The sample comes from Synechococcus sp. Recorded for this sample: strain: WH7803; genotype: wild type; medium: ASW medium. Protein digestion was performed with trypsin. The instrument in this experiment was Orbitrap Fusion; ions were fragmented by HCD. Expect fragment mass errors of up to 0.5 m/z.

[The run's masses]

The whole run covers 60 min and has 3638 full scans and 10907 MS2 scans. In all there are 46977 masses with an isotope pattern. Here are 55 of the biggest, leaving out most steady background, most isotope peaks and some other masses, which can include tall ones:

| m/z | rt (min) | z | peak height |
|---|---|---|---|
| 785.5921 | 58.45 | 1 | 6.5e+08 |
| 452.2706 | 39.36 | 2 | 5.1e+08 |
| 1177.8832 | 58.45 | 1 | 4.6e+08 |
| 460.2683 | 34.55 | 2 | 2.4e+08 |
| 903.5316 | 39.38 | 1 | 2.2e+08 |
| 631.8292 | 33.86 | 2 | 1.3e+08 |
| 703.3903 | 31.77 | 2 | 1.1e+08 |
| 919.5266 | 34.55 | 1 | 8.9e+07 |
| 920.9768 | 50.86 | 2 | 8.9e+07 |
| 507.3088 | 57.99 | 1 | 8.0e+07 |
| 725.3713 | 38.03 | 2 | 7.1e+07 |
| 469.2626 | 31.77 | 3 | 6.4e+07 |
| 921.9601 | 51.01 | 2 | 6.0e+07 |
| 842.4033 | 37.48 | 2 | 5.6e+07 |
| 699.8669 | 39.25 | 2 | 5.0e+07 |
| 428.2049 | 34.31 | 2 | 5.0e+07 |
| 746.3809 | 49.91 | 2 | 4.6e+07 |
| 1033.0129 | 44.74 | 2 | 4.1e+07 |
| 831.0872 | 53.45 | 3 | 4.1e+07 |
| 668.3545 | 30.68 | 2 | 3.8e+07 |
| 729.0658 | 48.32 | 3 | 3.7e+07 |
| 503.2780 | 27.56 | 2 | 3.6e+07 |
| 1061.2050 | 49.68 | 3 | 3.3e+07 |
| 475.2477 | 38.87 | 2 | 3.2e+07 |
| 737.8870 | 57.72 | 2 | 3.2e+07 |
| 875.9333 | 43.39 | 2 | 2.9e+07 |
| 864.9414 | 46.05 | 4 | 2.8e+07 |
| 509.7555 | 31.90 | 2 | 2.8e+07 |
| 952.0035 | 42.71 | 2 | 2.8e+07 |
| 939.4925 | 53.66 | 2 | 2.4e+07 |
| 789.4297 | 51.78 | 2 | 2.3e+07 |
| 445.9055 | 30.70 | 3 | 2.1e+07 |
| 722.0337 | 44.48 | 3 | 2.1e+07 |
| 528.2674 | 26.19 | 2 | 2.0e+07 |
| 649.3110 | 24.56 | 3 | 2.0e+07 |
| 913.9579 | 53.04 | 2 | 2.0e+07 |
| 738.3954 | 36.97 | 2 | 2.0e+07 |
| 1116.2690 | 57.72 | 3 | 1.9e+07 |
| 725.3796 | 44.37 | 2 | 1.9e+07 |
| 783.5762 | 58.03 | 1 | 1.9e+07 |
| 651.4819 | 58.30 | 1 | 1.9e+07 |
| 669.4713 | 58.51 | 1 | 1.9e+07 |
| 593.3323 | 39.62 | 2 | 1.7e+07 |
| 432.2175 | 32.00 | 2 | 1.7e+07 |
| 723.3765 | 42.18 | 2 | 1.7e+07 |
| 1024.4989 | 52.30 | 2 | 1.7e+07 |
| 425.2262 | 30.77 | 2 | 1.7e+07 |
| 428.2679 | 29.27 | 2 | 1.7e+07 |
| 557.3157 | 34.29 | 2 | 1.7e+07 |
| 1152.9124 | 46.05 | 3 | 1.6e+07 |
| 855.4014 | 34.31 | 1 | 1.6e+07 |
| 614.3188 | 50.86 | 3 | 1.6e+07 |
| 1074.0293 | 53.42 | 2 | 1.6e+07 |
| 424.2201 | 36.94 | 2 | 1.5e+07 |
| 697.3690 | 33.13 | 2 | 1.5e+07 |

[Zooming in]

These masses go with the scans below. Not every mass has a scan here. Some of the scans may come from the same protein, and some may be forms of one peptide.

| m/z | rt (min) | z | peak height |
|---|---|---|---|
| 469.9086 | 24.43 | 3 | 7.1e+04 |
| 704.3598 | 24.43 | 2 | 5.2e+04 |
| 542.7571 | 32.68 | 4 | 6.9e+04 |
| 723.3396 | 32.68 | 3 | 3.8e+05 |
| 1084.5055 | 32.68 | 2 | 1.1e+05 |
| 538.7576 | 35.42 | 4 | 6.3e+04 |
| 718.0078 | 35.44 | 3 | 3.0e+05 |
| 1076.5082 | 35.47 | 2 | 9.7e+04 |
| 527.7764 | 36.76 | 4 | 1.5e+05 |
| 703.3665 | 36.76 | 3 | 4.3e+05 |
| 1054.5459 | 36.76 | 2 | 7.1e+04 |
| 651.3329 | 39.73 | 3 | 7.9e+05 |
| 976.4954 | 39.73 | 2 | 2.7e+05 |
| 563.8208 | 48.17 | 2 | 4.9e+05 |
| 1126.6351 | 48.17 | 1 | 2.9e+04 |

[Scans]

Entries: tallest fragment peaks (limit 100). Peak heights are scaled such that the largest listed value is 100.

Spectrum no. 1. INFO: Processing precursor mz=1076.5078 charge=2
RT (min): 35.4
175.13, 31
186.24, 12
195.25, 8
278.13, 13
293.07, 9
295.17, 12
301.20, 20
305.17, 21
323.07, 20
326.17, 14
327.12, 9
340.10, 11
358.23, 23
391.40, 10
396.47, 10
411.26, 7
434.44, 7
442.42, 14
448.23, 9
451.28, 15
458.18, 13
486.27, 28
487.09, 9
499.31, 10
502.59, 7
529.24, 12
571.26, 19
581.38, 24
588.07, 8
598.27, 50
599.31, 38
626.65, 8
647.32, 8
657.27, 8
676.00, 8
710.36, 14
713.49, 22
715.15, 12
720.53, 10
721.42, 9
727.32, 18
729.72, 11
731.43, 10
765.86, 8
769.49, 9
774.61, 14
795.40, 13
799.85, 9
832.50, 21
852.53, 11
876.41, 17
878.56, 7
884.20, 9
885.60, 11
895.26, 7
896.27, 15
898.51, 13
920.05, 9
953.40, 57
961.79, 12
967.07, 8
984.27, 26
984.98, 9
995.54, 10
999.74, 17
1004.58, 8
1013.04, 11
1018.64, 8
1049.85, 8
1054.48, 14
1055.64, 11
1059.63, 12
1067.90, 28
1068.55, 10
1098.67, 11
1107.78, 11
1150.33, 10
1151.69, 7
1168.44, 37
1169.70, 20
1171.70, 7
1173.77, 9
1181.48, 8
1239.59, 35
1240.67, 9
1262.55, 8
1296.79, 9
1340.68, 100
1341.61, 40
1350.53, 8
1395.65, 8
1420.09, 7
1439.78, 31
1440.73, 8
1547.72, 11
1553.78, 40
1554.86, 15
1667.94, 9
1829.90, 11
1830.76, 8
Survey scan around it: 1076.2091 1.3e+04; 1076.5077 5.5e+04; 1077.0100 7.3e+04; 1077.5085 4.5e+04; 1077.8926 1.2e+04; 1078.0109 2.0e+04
Possible identities:
1. KGHYLNVTANTPEEMYER (0.99)
Marked peaks:
| m/z | ion |
|---|---|
| 175.13 | y1 |
| 598.27 | y4 |
| 727.32 | y5 |
| 953.40 | y7 |
| 1054.48 | y8 |
| 1168.44 | y9 |
| 1239.59 | y10 |
| 1340.68 | y11 |
| 1439.78 | y12 |
| 720.53 | y12 2+ |
| 1553.78 | y13 |
| 1829.90 | y15 |
| 186.24 | b2 |
| 323.07 | b3 |
| 486.27 | b4 |
| 713.49 | b6 |
| 1098.67 | b10 |
| 1296.79 | b12 |
| 710.36 | y5-NH3 |
| 305.17 | b3-H2O |
| 581.38 | b5-H2O |
| 795.40 | b7-NH3 |
| 895.26 | b8-H2O |
| 1181.48 | b11-H2O |
| 1667.94 | b15-H2O |
| 295.17 | a3 |
| 458.18 | a4 |
| 571.26 | a5 |
| 885.60 | a8 |
| 1171.70 | a11 |
| 984.27 | y16 2+ or b9 |
| 487.09 | b4 isotope |
| 1055.64 | y8 isotope |
| 1240.67 | y10 isotope |
| 1341.61 | y11 isotope |
| 1440.73 | y12 isotope |

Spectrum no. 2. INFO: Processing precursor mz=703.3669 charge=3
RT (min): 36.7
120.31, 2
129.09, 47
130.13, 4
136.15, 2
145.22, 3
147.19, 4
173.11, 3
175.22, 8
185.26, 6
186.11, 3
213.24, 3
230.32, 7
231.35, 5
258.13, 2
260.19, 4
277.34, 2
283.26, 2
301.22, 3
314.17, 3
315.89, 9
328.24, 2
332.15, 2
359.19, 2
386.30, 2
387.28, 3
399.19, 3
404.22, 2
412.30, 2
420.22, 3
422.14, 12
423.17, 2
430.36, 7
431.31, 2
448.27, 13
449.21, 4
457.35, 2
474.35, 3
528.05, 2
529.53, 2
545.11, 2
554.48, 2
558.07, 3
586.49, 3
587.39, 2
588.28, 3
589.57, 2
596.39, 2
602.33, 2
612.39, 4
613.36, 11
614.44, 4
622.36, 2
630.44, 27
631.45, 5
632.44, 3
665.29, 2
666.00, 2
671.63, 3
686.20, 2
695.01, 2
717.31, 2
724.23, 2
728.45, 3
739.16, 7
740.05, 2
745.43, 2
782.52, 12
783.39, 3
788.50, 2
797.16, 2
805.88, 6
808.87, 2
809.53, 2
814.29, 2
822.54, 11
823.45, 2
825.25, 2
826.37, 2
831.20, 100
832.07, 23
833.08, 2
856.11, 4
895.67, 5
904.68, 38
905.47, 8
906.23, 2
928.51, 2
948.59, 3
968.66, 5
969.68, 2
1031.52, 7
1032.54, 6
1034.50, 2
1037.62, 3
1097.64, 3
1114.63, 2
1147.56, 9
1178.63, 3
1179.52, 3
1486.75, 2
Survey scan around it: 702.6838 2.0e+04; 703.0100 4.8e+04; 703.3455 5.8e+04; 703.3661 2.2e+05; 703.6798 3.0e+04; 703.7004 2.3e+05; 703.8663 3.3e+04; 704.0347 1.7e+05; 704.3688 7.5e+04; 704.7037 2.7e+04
Possible identities:
1. ATKFPSFSQGLAQDPTTRR (0.99)
From: Photosystem I P700 chlorophyll a apoprotein A2 (psaB, A0A2P7EI25, Synechococcus lacustris)
Marked peaks:
| m/z | ion |
|---|---|
| 175.22 | y1 |
| 630.44 | y5 |
| 315.89 | y5 2+ |
| 745.43 | y6 |
| 1114.63 | y10 |
| 558.07 | y10 2+ |
| 739.16 | y13 2+ |
| 782.52 | y14 2+ |
| 831.20 | y15 2+ |
| 904.68 | y16 2+ |
| 968.66 | y17 2+ |
| 173.11 | b2 |
| 301.22 | b3 |
| 448.27 | b4 |
| 612.39 | y5-H2O |
| 728.45 | y6-NH3 |
| 430.36 | b4-H2O |
| 1147.56 | b11-NH3 |
| 145.22 | a2 |
| 120.31 | immonium F |
| 449.21 | b4 isotope |
| 631.45 | y5 isotope |

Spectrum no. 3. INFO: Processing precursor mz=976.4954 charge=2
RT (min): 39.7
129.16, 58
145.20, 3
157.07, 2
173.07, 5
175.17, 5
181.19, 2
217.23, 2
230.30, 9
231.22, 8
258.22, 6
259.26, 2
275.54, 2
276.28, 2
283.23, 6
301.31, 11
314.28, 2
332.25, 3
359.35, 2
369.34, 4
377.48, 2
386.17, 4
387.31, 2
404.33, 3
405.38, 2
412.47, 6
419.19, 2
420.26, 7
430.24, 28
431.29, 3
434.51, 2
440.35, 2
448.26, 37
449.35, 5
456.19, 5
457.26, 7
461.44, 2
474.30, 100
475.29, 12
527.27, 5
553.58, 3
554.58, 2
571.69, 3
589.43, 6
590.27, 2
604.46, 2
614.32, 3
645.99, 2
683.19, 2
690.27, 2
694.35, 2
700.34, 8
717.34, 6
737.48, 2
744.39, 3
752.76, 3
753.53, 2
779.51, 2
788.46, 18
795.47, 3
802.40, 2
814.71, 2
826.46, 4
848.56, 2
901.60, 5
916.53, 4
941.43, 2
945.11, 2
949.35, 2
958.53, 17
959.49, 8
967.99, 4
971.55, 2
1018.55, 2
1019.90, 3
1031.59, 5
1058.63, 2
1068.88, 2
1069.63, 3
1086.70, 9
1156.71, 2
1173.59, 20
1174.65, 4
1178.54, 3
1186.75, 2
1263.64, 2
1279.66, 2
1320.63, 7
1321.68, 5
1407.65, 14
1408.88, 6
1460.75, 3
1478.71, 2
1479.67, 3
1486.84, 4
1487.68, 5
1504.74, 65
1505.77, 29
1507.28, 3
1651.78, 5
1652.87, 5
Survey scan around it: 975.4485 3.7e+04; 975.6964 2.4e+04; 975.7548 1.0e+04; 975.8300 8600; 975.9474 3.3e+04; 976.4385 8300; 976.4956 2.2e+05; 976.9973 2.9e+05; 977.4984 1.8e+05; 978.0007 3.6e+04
Compared with scan 2, this peptide measures about 156.10 Da lighter. The peaks in common include that scan's b2, b3, b4 and y1. Shifted by that mass, divided by the ion's charge: that scan's y5 to 474.30 (y4 here), y6 to 589.43 (y5 here), y10 to 958.53 (y9 here), y16 2+ to 826.46 (y15 2+ here).
Possible identities:
1. ATKFPSFSQGLAQDPTTR (0.99)
From: Photosystem I P700 chlorophyll a apoprotein A2 (psaB, A0A2P7EI25, Synechococcus lacustris)
Marked peaks:
| m/z | ion |
|---|---|
| 175.17 | y1 |
| 276.28 | y2 |
| 474.30 | y4 |
| 589.43 | y5 |
| 717.34 | y6 |
| 788.46 | y7 |
| 901.60 | y8 |
| 958.53 | y9 |
| 1086.70 | y10 |
| 1173.59 | y11 |
| 1320.63 | y12 |
| 1407.65 | y13 |
| 1504.74 | y14 |
| 1651.78 | y15 |
| 826.46 | y15 2+ |
| 173.07 | b2 |
| 301.31 | b3 |
| 448.26 | b4 |
| 779.51 | b7 |
| 1478.71 | b14 |
| 157.07 | y1-H2O |
| 258.22 | y2-H2O |
| 456.19 | y4-H2O |
| 457.26 | y4-NH3 |
| 700.34 | y6-NH3 |
| 1069.63 | y10-NH3 |
| 1486.84 | y14-H2O |
| 1487.68 | y14-NH3 |
| 283.23 | b3-H2O |
| 430.24 | b4-H2O |
| 527.27 | b5-H2O |
| 614.32 | b6-H2O |
| 848.56 | b8-H2O |
| 1460.75 | b14-H2O |
| 145.20 | a2 |
| 420.26 | a4 |
| 449.35 | b4 isotope |
| 475.29 | y4 isotope |
| 590.27 | y5 isotope |
| 959.49 | y9 isotope |
| 1174.65 | y11 isotope |
| 1321.68 | y12 isotope |
| 1505.77 | y14 isotope |
| 1652.87 | y15 isotope |

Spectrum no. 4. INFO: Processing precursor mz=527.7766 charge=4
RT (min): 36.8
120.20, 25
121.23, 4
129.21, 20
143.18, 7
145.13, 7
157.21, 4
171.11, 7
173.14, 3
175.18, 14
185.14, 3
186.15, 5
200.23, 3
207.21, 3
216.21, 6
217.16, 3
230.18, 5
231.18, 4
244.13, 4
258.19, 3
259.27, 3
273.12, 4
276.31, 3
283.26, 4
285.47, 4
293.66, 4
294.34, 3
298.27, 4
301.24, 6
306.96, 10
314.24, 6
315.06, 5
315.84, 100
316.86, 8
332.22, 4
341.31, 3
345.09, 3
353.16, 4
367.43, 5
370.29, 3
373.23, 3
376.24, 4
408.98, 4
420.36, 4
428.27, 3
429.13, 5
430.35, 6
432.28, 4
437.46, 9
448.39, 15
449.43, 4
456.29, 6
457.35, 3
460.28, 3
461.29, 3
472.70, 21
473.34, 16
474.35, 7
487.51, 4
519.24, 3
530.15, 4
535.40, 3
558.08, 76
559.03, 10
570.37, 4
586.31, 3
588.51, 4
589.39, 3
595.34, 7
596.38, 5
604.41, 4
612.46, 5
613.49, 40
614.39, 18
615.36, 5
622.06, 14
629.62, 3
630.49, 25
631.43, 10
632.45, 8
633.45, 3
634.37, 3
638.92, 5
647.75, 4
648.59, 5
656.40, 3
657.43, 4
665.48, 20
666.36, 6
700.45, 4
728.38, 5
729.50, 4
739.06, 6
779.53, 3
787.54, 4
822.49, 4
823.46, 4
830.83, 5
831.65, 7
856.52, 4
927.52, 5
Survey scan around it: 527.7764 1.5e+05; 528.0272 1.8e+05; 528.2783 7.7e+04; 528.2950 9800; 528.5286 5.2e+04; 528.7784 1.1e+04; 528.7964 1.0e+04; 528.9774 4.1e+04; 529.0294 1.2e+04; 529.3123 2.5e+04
The same neutral mass as scan 2, at another charge and at about the same time. Shared peaks include that scan's b2, b3, b4, y1, y5, y5 2+ and y10 2+.
Possible identities:
1. ATKFPSFSQGLAQDPTTRR (0.99)
From: Photosystem I P700 chlorophyll a apoprotein A2 (psaB, A0A2P7EI25, Synechococcus lacustris)
Marked peaks:
| m/z | ion |
|---|---|
| 175.18 | y1 |
| 432.28 | y3 |
| 630.49 | y5 |
| 315.84 | y5 2+ |
| 437.46 | y7 2+ |
| 472.70 | y8 2+ |
| 558.08 | y10 2+ |
| 622.06 | y11 2+ |
| 665.48 | y12 2+ |
| 173.14 | b2 |
| 301.24 | b3 |
| 448.39 | b4 |
| 120.20 | immonium F |
| 449.43 | b4 isotope |
| 631.43 | y5 isotope |

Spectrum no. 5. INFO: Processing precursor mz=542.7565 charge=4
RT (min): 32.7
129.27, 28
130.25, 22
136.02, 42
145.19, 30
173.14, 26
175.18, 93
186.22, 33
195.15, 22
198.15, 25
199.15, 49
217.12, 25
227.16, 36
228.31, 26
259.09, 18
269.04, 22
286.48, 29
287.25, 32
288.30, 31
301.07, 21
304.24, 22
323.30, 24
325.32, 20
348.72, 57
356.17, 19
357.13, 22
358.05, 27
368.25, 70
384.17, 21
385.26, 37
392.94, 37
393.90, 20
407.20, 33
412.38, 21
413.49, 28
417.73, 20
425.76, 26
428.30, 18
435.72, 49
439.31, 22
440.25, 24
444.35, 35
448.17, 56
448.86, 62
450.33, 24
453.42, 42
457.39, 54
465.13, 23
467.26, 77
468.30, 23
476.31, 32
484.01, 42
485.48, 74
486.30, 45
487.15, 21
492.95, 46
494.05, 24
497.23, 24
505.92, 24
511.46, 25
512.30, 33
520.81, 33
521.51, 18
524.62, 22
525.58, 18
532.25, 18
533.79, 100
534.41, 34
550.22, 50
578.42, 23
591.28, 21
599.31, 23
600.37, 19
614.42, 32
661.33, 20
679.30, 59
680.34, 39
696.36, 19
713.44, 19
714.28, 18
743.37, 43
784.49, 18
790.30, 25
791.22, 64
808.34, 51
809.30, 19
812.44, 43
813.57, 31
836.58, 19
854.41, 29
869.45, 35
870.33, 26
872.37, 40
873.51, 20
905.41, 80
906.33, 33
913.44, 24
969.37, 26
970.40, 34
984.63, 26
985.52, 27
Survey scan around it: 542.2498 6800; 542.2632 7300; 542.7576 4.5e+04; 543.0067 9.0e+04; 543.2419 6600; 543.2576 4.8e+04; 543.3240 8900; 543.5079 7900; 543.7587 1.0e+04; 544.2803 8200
Compared with scan 1, this peptide measures about 16.00 Da heavier. Shared peaks include scan 1's b2, b3 and y1. Moved by the same mass: scan 1's y4 to 614.42, y5 to 743.37, y7 to 969.37.
Possible identities:
1. KGHYLNVTANTPEEM[Oxidation]YER (0.99)
Marked peaks:
| m/z | ion |
|---|---|
| 175.18 | y1 |
| 304.24 | y2 |
| 467.26 | y3 |
| 614.42 | y4 |
| 743.37 | y5 |
| 872.37 | y6 |
| 969.37 | y7 |
| 186.22 | b2 |
| 323.30 | b3 |
| 599.31 | b5 |
| 812.44 | b7 |
| 913.44 | b8 |
| 457.39 | b8 2+ |
| 984.63 | b9 |
| 492.95 | b9 2+ |
| 854.41 | y6-H2O |
| 696.36 | b6-NH3 |
| 784.49 | a7 |
| 713.44 | b6 or b13 2+ |
| 136.02 | immonium Y |
| 873.51 | y6 isotope |

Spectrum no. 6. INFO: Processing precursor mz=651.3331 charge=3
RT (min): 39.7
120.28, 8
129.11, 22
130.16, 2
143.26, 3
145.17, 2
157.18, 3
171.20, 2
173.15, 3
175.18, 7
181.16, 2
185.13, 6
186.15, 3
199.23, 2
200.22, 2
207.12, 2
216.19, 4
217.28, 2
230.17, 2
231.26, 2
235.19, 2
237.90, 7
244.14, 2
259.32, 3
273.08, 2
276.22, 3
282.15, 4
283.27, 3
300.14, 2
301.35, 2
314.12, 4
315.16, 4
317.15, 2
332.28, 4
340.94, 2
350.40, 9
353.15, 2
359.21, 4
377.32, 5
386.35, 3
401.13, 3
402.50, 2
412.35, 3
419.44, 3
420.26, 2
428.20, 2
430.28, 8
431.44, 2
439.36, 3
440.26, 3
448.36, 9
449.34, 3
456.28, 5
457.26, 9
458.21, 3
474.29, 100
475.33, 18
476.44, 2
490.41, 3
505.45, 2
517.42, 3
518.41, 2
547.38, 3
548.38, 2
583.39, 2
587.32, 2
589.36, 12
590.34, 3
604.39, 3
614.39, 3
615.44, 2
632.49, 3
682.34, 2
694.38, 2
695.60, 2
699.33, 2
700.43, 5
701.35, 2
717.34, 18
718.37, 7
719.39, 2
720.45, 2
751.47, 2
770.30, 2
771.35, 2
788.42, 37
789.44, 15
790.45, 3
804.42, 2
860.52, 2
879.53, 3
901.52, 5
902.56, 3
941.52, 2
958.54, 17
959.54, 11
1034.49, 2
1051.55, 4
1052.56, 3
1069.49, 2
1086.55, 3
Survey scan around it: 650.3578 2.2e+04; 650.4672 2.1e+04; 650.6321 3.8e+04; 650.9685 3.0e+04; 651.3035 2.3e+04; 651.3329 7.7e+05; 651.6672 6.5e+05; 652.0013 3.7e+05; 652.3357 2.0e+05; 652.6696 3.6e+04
Same neutral mass as scan 3, at another charge and at about the same time. Recurring here: that scan's y2, y4, y5, y6, y7, y8, y9 and y10.
Possible identities:
1. ATKFPSFSQGLAQDPTTR (0.99)
From: Photosystem I P700 chlorophyll a apoprotein A2 (psaB, A0A2P7EI25, Synechococcus lacustris)
Marked peaks:
| m/z | ion |
|---|---|
| 175.18 | y1 |
| 276.22 | y2 |
| 377.32 | y3 |
| 474.29 | y4 |
| 589.36 | y5 |
| 717.34 | y6 |
| 788.42 | y7 |
| 901.52 | y8 |
| 958.54 | y9 |
| 1086.55 | y10 |
| 587.32 | y11 2+ |
| 173.15 | b2 |
| 448.36 | b4 |
| 1051.55 | b10 |
| 157.18 | y1-H2O |
| 456.28 | y4-H2O |
| 457.26 | y4-NH3 |
| 350.40 | y6-H2O 2+ |
| 430.28 | b4-H2O |
| 614.39 | b6-H2O |
| 145.17 | a2 |
| 431.44 | b4-H2O isotope |
| 449.34 | b4 isotope |
| 458.21 | y4-NH3 isotope |
| 475.33 | y4 isotope |
| 590.34 | y5 isotope |
| 718.37 | y6 isotope |
| 789.44 | y7 isotope |
| 902.56 | y8 isotope |
| 959.54 | y9 isotope |
| 1052.56 | b10 isotope |

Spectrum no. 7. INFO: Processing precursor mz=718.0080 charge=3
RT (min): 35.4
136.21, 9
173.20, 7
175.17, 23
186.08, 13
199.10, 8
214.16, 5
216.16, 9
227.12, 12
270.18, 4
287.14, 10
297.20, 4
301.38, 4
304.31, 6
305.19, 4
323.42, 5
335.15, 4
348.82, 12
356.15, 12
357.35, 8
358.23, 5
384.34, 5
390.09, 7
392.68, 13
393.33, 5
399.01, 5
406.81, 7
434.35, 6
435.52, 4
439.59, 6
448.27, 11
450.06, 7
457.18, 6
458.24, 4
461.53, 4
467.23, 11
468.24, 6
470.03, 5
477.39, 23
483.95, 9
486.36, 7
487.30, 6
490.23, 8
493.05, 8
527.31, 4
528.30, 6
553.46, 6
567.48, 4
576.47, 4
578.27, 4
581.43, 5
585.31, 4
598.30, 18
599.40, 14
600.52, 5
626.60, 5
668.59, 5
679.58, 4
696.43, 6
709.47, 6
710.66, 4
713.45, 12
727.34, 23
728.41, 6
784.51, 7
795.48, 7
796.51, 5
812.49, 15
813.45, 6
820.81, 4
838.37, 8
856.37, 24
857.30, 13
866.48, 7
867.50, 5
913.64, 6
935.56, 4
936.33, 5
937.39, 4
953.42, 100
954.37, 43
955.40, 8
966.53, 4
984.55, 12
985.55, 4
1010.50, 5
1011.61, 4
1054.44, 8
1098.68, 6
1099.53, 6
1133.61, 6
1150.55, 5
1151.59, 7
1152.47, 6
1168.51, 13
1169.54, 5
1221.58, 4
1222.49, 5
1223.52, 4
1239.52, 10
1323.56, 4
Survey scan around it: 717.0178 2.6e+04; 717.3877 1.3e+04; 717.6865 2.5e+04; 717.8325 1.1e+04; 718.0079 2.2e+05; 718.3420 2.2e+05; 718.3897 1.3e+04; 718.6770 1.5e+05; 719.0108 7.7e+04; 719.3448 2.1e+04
Same neutral mass as scan 1, in a different charge state and at about the same time. Recurring here: scan 1's b10, y1, y4, y5, y7, y8, y9 and y10.
Possible identities:
1. KGHYLNVTANTPEEMYER (0.99)
Marked peaks:
| m/z | ion |
|---|---|
| 175.17 | y1 |
| 304.31 | y2 |
| 467.23 | y3 |
| 598.30 | y4 |
| 727.34 | y5 |
| 856.37 | y6 |
| 953.42 | y7 |
| 477.39 | y7 2+ |
| 1054.44 | y8 |
| 1168.51 | y9 |
| 1239.52 | y10 |
| 186.08 | b2 |
| 486.36 | b4 |
| 812.49 | b7 |
| 913.64 | b8 |
| 984.55 | b9 |
| 1098.68 | b10 |
| 287.14 | y2-NH3 |
| 838.37 | y6-H2O |
| 1150.55 | y9-H2O |
| 1221.58 | y10-H2O |
| 795.48 | b7-NH3 |
| 966.53 | b9-H2O |
| 483.95 | b9-H2O 2+ |
| 713.45 | b6 or b13 2+ |
| 136.21 | immonium Y |
| 728.41 | y5 isotope |
| 813.45 | b7 isotope |
| 857.30 | y6 isotope |
| 954.37 | y7 isotope |
| 985.55 | b9 isotope |
| 1169.54 | y9 isotope |

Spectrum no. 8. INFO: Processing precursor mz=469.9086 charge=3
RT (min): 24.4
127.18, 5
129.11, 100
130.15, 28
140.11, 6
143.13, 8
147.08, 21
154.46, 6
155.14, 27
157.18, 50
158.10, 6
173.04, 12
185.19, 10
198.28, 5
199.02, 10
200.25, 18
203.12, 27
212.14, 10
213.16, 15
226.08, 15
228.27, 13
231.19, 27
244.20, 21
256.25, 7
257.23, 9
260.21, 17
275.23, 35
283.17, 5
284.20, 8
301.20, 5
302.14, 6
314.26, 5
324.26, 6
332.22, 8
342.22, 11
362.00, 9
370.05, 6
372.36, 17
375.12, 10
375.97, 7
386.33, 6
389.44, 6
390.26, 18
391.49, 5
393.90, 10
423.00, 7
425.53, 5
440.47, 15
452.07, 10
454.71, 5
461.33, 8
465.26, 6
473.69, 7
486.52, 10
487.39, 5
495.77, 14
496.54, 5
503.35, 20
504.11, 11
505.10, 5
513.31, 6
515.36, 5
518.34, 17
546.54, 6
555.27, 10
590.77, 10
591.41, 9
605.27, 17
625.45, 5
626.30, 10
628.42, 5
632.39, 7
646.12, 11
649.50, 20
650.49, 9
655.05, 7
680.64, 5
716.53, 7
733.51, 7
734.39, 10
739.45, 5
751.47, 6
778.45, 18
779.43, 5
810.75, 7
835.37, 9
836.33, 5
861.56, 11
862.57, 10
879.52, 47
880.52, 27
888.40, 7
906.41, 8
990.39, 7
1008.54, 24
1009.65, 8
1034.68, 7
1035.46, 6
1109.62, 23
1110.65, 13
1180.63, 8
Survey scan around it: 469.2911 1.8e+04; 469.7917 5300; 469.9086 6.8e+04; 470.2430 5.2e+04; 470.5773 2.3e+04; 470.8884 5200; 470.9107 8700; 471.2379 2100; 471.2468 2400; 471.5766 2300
Possible identities:
1. VGAATETEMKDKK (0.99)
Marked peaks:
| m/z | ion |
|---|---|
| 147.08 | y1 |
| 275.23 | y2 |
| 390.26 | y3 |
| 518.34 | y4 |
| 649.50 | y5 |
| 778.45 | y6 |
| 879.52 | y7 |
| 440.47 | y7 2+ |
| 1008.54 | y8 |
| 1109.62 | y9 |
| 555.27 | y9 2+ |
| 1180.63 | y10 |
| 590.77 | y10 2+ |
| 626.30 | y11 2+ |
| 655.05 | y12 2+ |
| 157.18 | b2 |
| 228.27 | b3 |
| 257.23 | y2-H2O |
| 632.39 | y5-NH3 |
| 200.25 | a3 |
| 129.11 | a2 or y1-H2O |
| 650.49 | y5 isotope |
| 779.43 | y6 isotope |
| 880.52 | y7 isotope |
| 1009.65 | y8 isotope |
| 1110.65 | y9 isotope |

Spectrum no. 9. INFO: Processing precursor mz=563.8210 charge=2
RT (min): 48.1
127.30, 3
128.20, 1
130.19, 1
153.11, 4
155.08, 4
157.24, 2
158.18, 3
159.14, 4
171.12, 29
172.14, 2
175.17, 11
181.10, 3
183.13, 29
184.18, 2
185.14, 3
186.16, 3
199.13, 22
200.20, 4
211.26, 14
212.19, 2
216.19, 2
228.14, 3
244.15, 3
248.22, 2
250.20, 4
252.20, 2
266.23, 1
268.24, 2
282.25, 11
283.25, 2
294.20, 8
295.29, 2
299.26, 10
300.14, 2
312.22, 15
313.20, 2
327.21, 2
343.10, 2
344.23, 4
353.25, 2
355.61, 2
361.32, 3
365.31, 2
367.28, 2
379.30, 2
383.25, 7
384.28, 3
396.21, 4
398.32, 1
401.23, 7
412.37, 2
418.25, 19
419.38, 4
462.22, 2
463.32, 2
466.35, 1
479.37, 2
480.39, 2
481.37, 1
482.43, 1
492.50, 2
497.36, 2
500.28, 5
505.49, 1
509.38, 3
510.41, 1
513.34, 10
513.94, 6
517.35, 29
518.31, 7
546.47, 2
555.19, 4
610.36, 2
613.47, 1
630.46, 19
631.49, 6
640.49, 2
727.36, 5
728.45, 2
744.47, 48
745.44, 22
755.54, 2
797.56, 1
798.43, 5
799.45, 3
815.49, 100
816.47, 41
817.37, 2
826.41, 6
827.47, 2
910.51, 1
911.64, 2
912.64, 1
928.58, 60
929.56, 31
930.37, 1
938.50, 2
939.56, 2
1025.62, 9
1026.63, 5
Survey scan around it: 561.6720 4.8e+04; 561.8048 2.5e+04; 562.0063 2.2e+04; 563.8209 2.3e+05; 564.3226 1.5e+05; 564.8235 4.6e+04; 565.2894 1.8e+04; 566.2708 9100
Possible identities:
1. TPLANLVGWR (0.99)
From: Photosystem I P700 chlorophyll a apoprotein A2 (psaB, A0A2P7EI25, Synechococcus lacustris)
Marked peaks:
| m/z | ion |
|---|---|
| 175.17 | y1 |
| 361.32 | y2 |
| 418.25 | y3 |
| 517.35 | y4 |
| 630.46 | y5 |
| 744.47 | y6 |
| 815.49 | y7 |
| 928.58 | y8 |
| 1025.62 | y9 |
| 513.34 | y9 2+ |
| 199.13 | b2 |
| 312.22 | b3 |
| 383.25 | b4 |
| 497.36 | b5 |
| 610.36 | b6 |
| 157.24 | y1-H2O |
| 158.18 | y1-NH3 |
| 344.23 | y2-NH3 |
| 401.23 | y3-NH3 |
| 500.28 | y4-NH3 |
| 727.36 | y6-NH3 |
| 798.43 | y7-NH3 |
| 911.64 | y8-NH3 |
| 181.10 | b2-H2O |
| 294.20 | b3-H2O |
| 365.31 | b4-H2O |
| 171.12 | a2 |
| 159.14 | immonium W |
| 419.38 | y3 isotope |
| 518.31 | y4 isotope |
| 631.49 | y5 isotope |
| 728.45 | y6-NH3 isotope |
| 745.44 | y6 isotope |
| 799.45 | y7-NH3 isotope |
| 816.47 | y7 isotope |
| 912.64 | y8-NH3 isotope |
| 929.56 | y8 isotope |
| 1026.63 | y9 isotope |

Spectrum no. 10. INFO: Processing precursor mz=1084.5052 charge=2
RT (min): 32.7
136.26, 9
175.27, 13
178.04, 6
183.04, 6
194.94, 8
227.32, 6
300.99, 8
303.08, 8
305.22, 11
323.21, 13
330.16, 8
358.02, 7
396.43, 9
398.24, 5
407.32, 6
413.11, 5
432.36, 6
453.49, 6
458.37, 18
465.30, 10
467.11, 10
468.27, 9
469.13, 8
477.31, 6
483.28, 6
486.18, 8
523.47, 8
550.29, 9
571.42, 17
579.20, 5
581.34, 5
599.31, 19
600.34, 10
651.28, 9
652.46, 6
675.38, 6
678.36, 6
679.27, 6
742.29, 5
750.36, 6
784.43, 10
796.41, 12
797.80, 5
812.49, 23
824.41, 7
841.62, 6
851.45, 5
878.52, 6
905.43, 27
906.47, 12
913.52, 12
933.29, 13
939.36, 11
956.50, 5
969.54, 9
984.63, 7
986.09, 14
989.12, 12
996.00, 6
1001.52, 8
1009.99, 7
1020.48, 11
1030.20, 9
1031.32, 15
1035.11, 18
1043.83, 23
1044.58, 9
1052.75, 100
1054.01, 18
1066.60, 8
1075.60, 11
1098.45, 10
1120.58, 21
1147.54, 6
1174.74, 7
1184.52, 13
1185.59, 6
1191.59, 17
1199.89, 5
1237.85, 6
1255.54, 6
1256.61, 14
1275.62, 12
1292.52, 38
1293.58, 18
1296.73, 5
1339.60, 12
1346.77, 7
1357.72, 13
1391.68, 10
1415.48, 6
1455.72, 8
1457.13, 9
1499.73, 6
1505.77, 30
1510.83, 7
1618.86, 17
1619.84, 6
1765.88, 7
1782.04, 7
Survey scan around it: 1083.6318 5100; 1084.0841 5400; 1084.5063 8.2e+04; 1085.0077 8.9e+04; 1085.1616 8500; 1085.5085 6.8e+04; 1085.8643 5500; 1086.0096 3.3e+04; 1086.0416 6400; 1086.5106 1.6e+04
Same neutral mass as scan 5, at another charge and at about the same time. Recurring here: that scan's b3, b5, b7, b8, b9, y1, y3 and y7.
Possible identities:
1. KGHYLNVTANTPEEM[Oxidation]YER (0.99)
Marked peaks:
| m/z | ion |
|---|---|
| 175.27 | y1 |
| 467.11 | y3 |
| 969.54 | y7 |
| 1184.52 | y9 |
| 1255.54 | y10 |
| 1455.72 | y12 |
| 1020.48 | y17 2+ |
| 323.21 | b3 |
| 486.18 | b4 |
| 599.31 | b5 |
| 812.49 | b7 |
| 913.52 | b8 |
| 984.63 | b9 |
| 1098.45 | b10 |
| 1296.73 | b12 |
| 851.45 | b15 2+ |
| 1339.60 | y11-NH3 |
| 305.22 | b3-H2O |
| 581.34 | b5-H2O |
| 458.37 | a4 |
| 571.42 | a5 |
| 784.43 | a7 |
| 956.50 | a9 |
| 1075.60 | prec-H2O 2+ |
| 600.34 | b5 isotope |
| 1185.59 | y9 isotope |

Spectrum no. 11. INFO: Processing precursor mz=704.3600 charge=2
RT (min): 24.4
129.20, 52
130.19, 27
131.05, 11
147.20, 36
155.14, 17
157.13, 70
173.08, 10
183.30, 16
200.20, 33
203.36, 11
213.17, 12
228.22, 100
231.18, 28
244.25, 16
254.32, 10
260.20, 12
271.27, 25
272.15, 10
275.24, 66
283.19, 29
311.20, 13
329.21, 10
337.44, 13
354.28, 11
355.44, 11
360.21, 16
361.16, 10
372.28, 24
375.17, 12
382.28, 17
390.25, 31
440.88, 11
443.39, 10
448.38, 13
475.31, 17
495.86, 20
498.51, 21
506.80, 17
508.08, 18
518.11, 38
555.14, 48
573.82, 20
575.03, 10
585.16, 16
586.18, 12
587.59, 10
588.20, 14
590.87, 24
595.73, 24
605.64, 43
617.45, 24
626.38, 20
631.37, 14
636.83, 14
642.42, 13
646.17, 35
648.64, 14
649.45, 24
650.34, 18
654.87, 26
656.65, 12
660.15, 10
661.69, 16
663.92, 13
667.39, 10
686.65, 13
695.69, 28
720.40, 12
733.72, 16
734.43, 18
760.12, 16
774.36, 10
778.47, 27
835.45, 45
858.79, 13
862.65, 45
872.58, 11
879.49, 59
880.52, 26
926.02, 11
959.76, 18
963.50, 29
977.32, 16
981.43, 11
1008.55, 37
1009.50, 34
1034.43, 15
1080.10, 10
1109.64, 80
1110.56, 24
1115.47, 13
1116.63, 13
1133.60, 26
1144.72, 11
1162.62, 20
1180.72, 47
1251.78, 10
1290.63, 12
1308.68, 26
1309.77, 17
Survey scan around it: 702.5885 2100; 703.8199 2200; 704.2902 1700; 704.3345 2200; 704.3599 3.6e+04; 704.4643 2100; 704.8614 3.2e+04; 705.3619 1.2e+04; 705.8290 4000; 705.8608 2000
Same neutral mass as scan 8, in a different charge state and at about the same time. Shared peaks include scan 8's y7, y8, y9, y9 2+, y10, y10 2+, y11 2+ and y12 2+.
Possible identities:
1. VGAATETEMKDKK (0.99)
Marked peaks:
| m/z | ion |
|---|---|
| 147.20 | y1 |
| 275.24 | y2 |
| 390.25 | y3 |
| 649.45 | y5 |
| 778.47 | y6 |
| 879.49 | y7 |
| 1008.55 | y8 |
| 1109.64 | y9 |
| 555.14 | y9 2+ |
| 1180.72 | y10 |
| 590.87 | y10 2+ |
| 1251.78 | y11 |
| 626.38 | y11 2+ |
| 1308.68 | y12 |
| 654.87 | y12 2+ |
| 157.13 | b2 |
| 228.22 | b3 |
| 1133.60 | b11 |
| 1162.62 | y10-H2O |
| 382.28 | b5-H2O |
| 1115.47 | b11-H2O |
| 129.20 | a2 |
| 200.20 | a3 |
| 271.27 | a4 |
| 372.28 | a5 or y3-H2O |
| 631.37 | y5-H2O or b12 2+ |
| 695.69 | prec-H2O 2+ |
| 880.52 | y7 isotope |
| 1110.56 | y9 isotope |
| 1309.77 | y12 isotope |

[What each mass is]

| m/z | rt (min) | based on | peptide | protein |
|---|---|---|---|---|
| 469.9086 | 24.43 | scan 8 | VGAATETEMKDKK | - |
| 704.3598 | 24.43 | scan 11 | VGAATETEMKDKK | - |
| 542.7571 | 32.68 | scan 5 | KGHYLNVTANTPEEM[Oxidation]YER | - |
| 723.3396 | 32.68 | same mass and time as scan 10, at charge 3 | KGHYLNVTANTPEEM[Oxidation]YER | - |
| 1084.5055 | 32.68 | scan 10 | KGHYLNVTANTPEEM[Oxidation]YER | - |
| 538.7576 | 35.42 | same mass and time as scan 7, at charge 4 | KGHYLNVTANTPEEMYER | - |
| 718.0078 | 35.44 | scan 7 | KGHYLNVTANTPEEMYER | - |
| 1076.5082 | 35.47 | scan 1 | KGHYLNVTANTPEEMYER | - |
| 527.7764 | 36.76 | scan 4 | ATKFPSFSQGLAQDPTTRR | psaB |
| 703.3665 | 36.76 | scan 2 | ATKFPSFSQGLAQDPTTRR | psaB |
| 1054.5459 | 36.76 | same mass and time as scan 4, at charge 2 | ATKFPSFSQGLAQDPTTRR | psaB |
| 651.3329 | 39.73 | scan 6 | ATKFPSFSQGLAQDPTTR | psaB |
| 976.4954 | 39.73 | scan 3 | ATKFPSFSQGLAQDPTTR | psaB |
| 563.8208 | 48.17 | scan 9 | TPLANLVGWR | psaB |
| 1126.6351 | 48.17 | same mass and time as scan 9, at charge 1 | TPLANLVGWR | psaB |

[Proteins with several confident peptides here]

- Scans 2, 3, 4, 6 and 9: 3 peptides of Photosystem I P700 chlorophyll a apoprotein A2 (psaB, A0A2P7EI25, Synechococcus lacustris). These scans cover residues 2-20 and 687-696 of its 736 residues.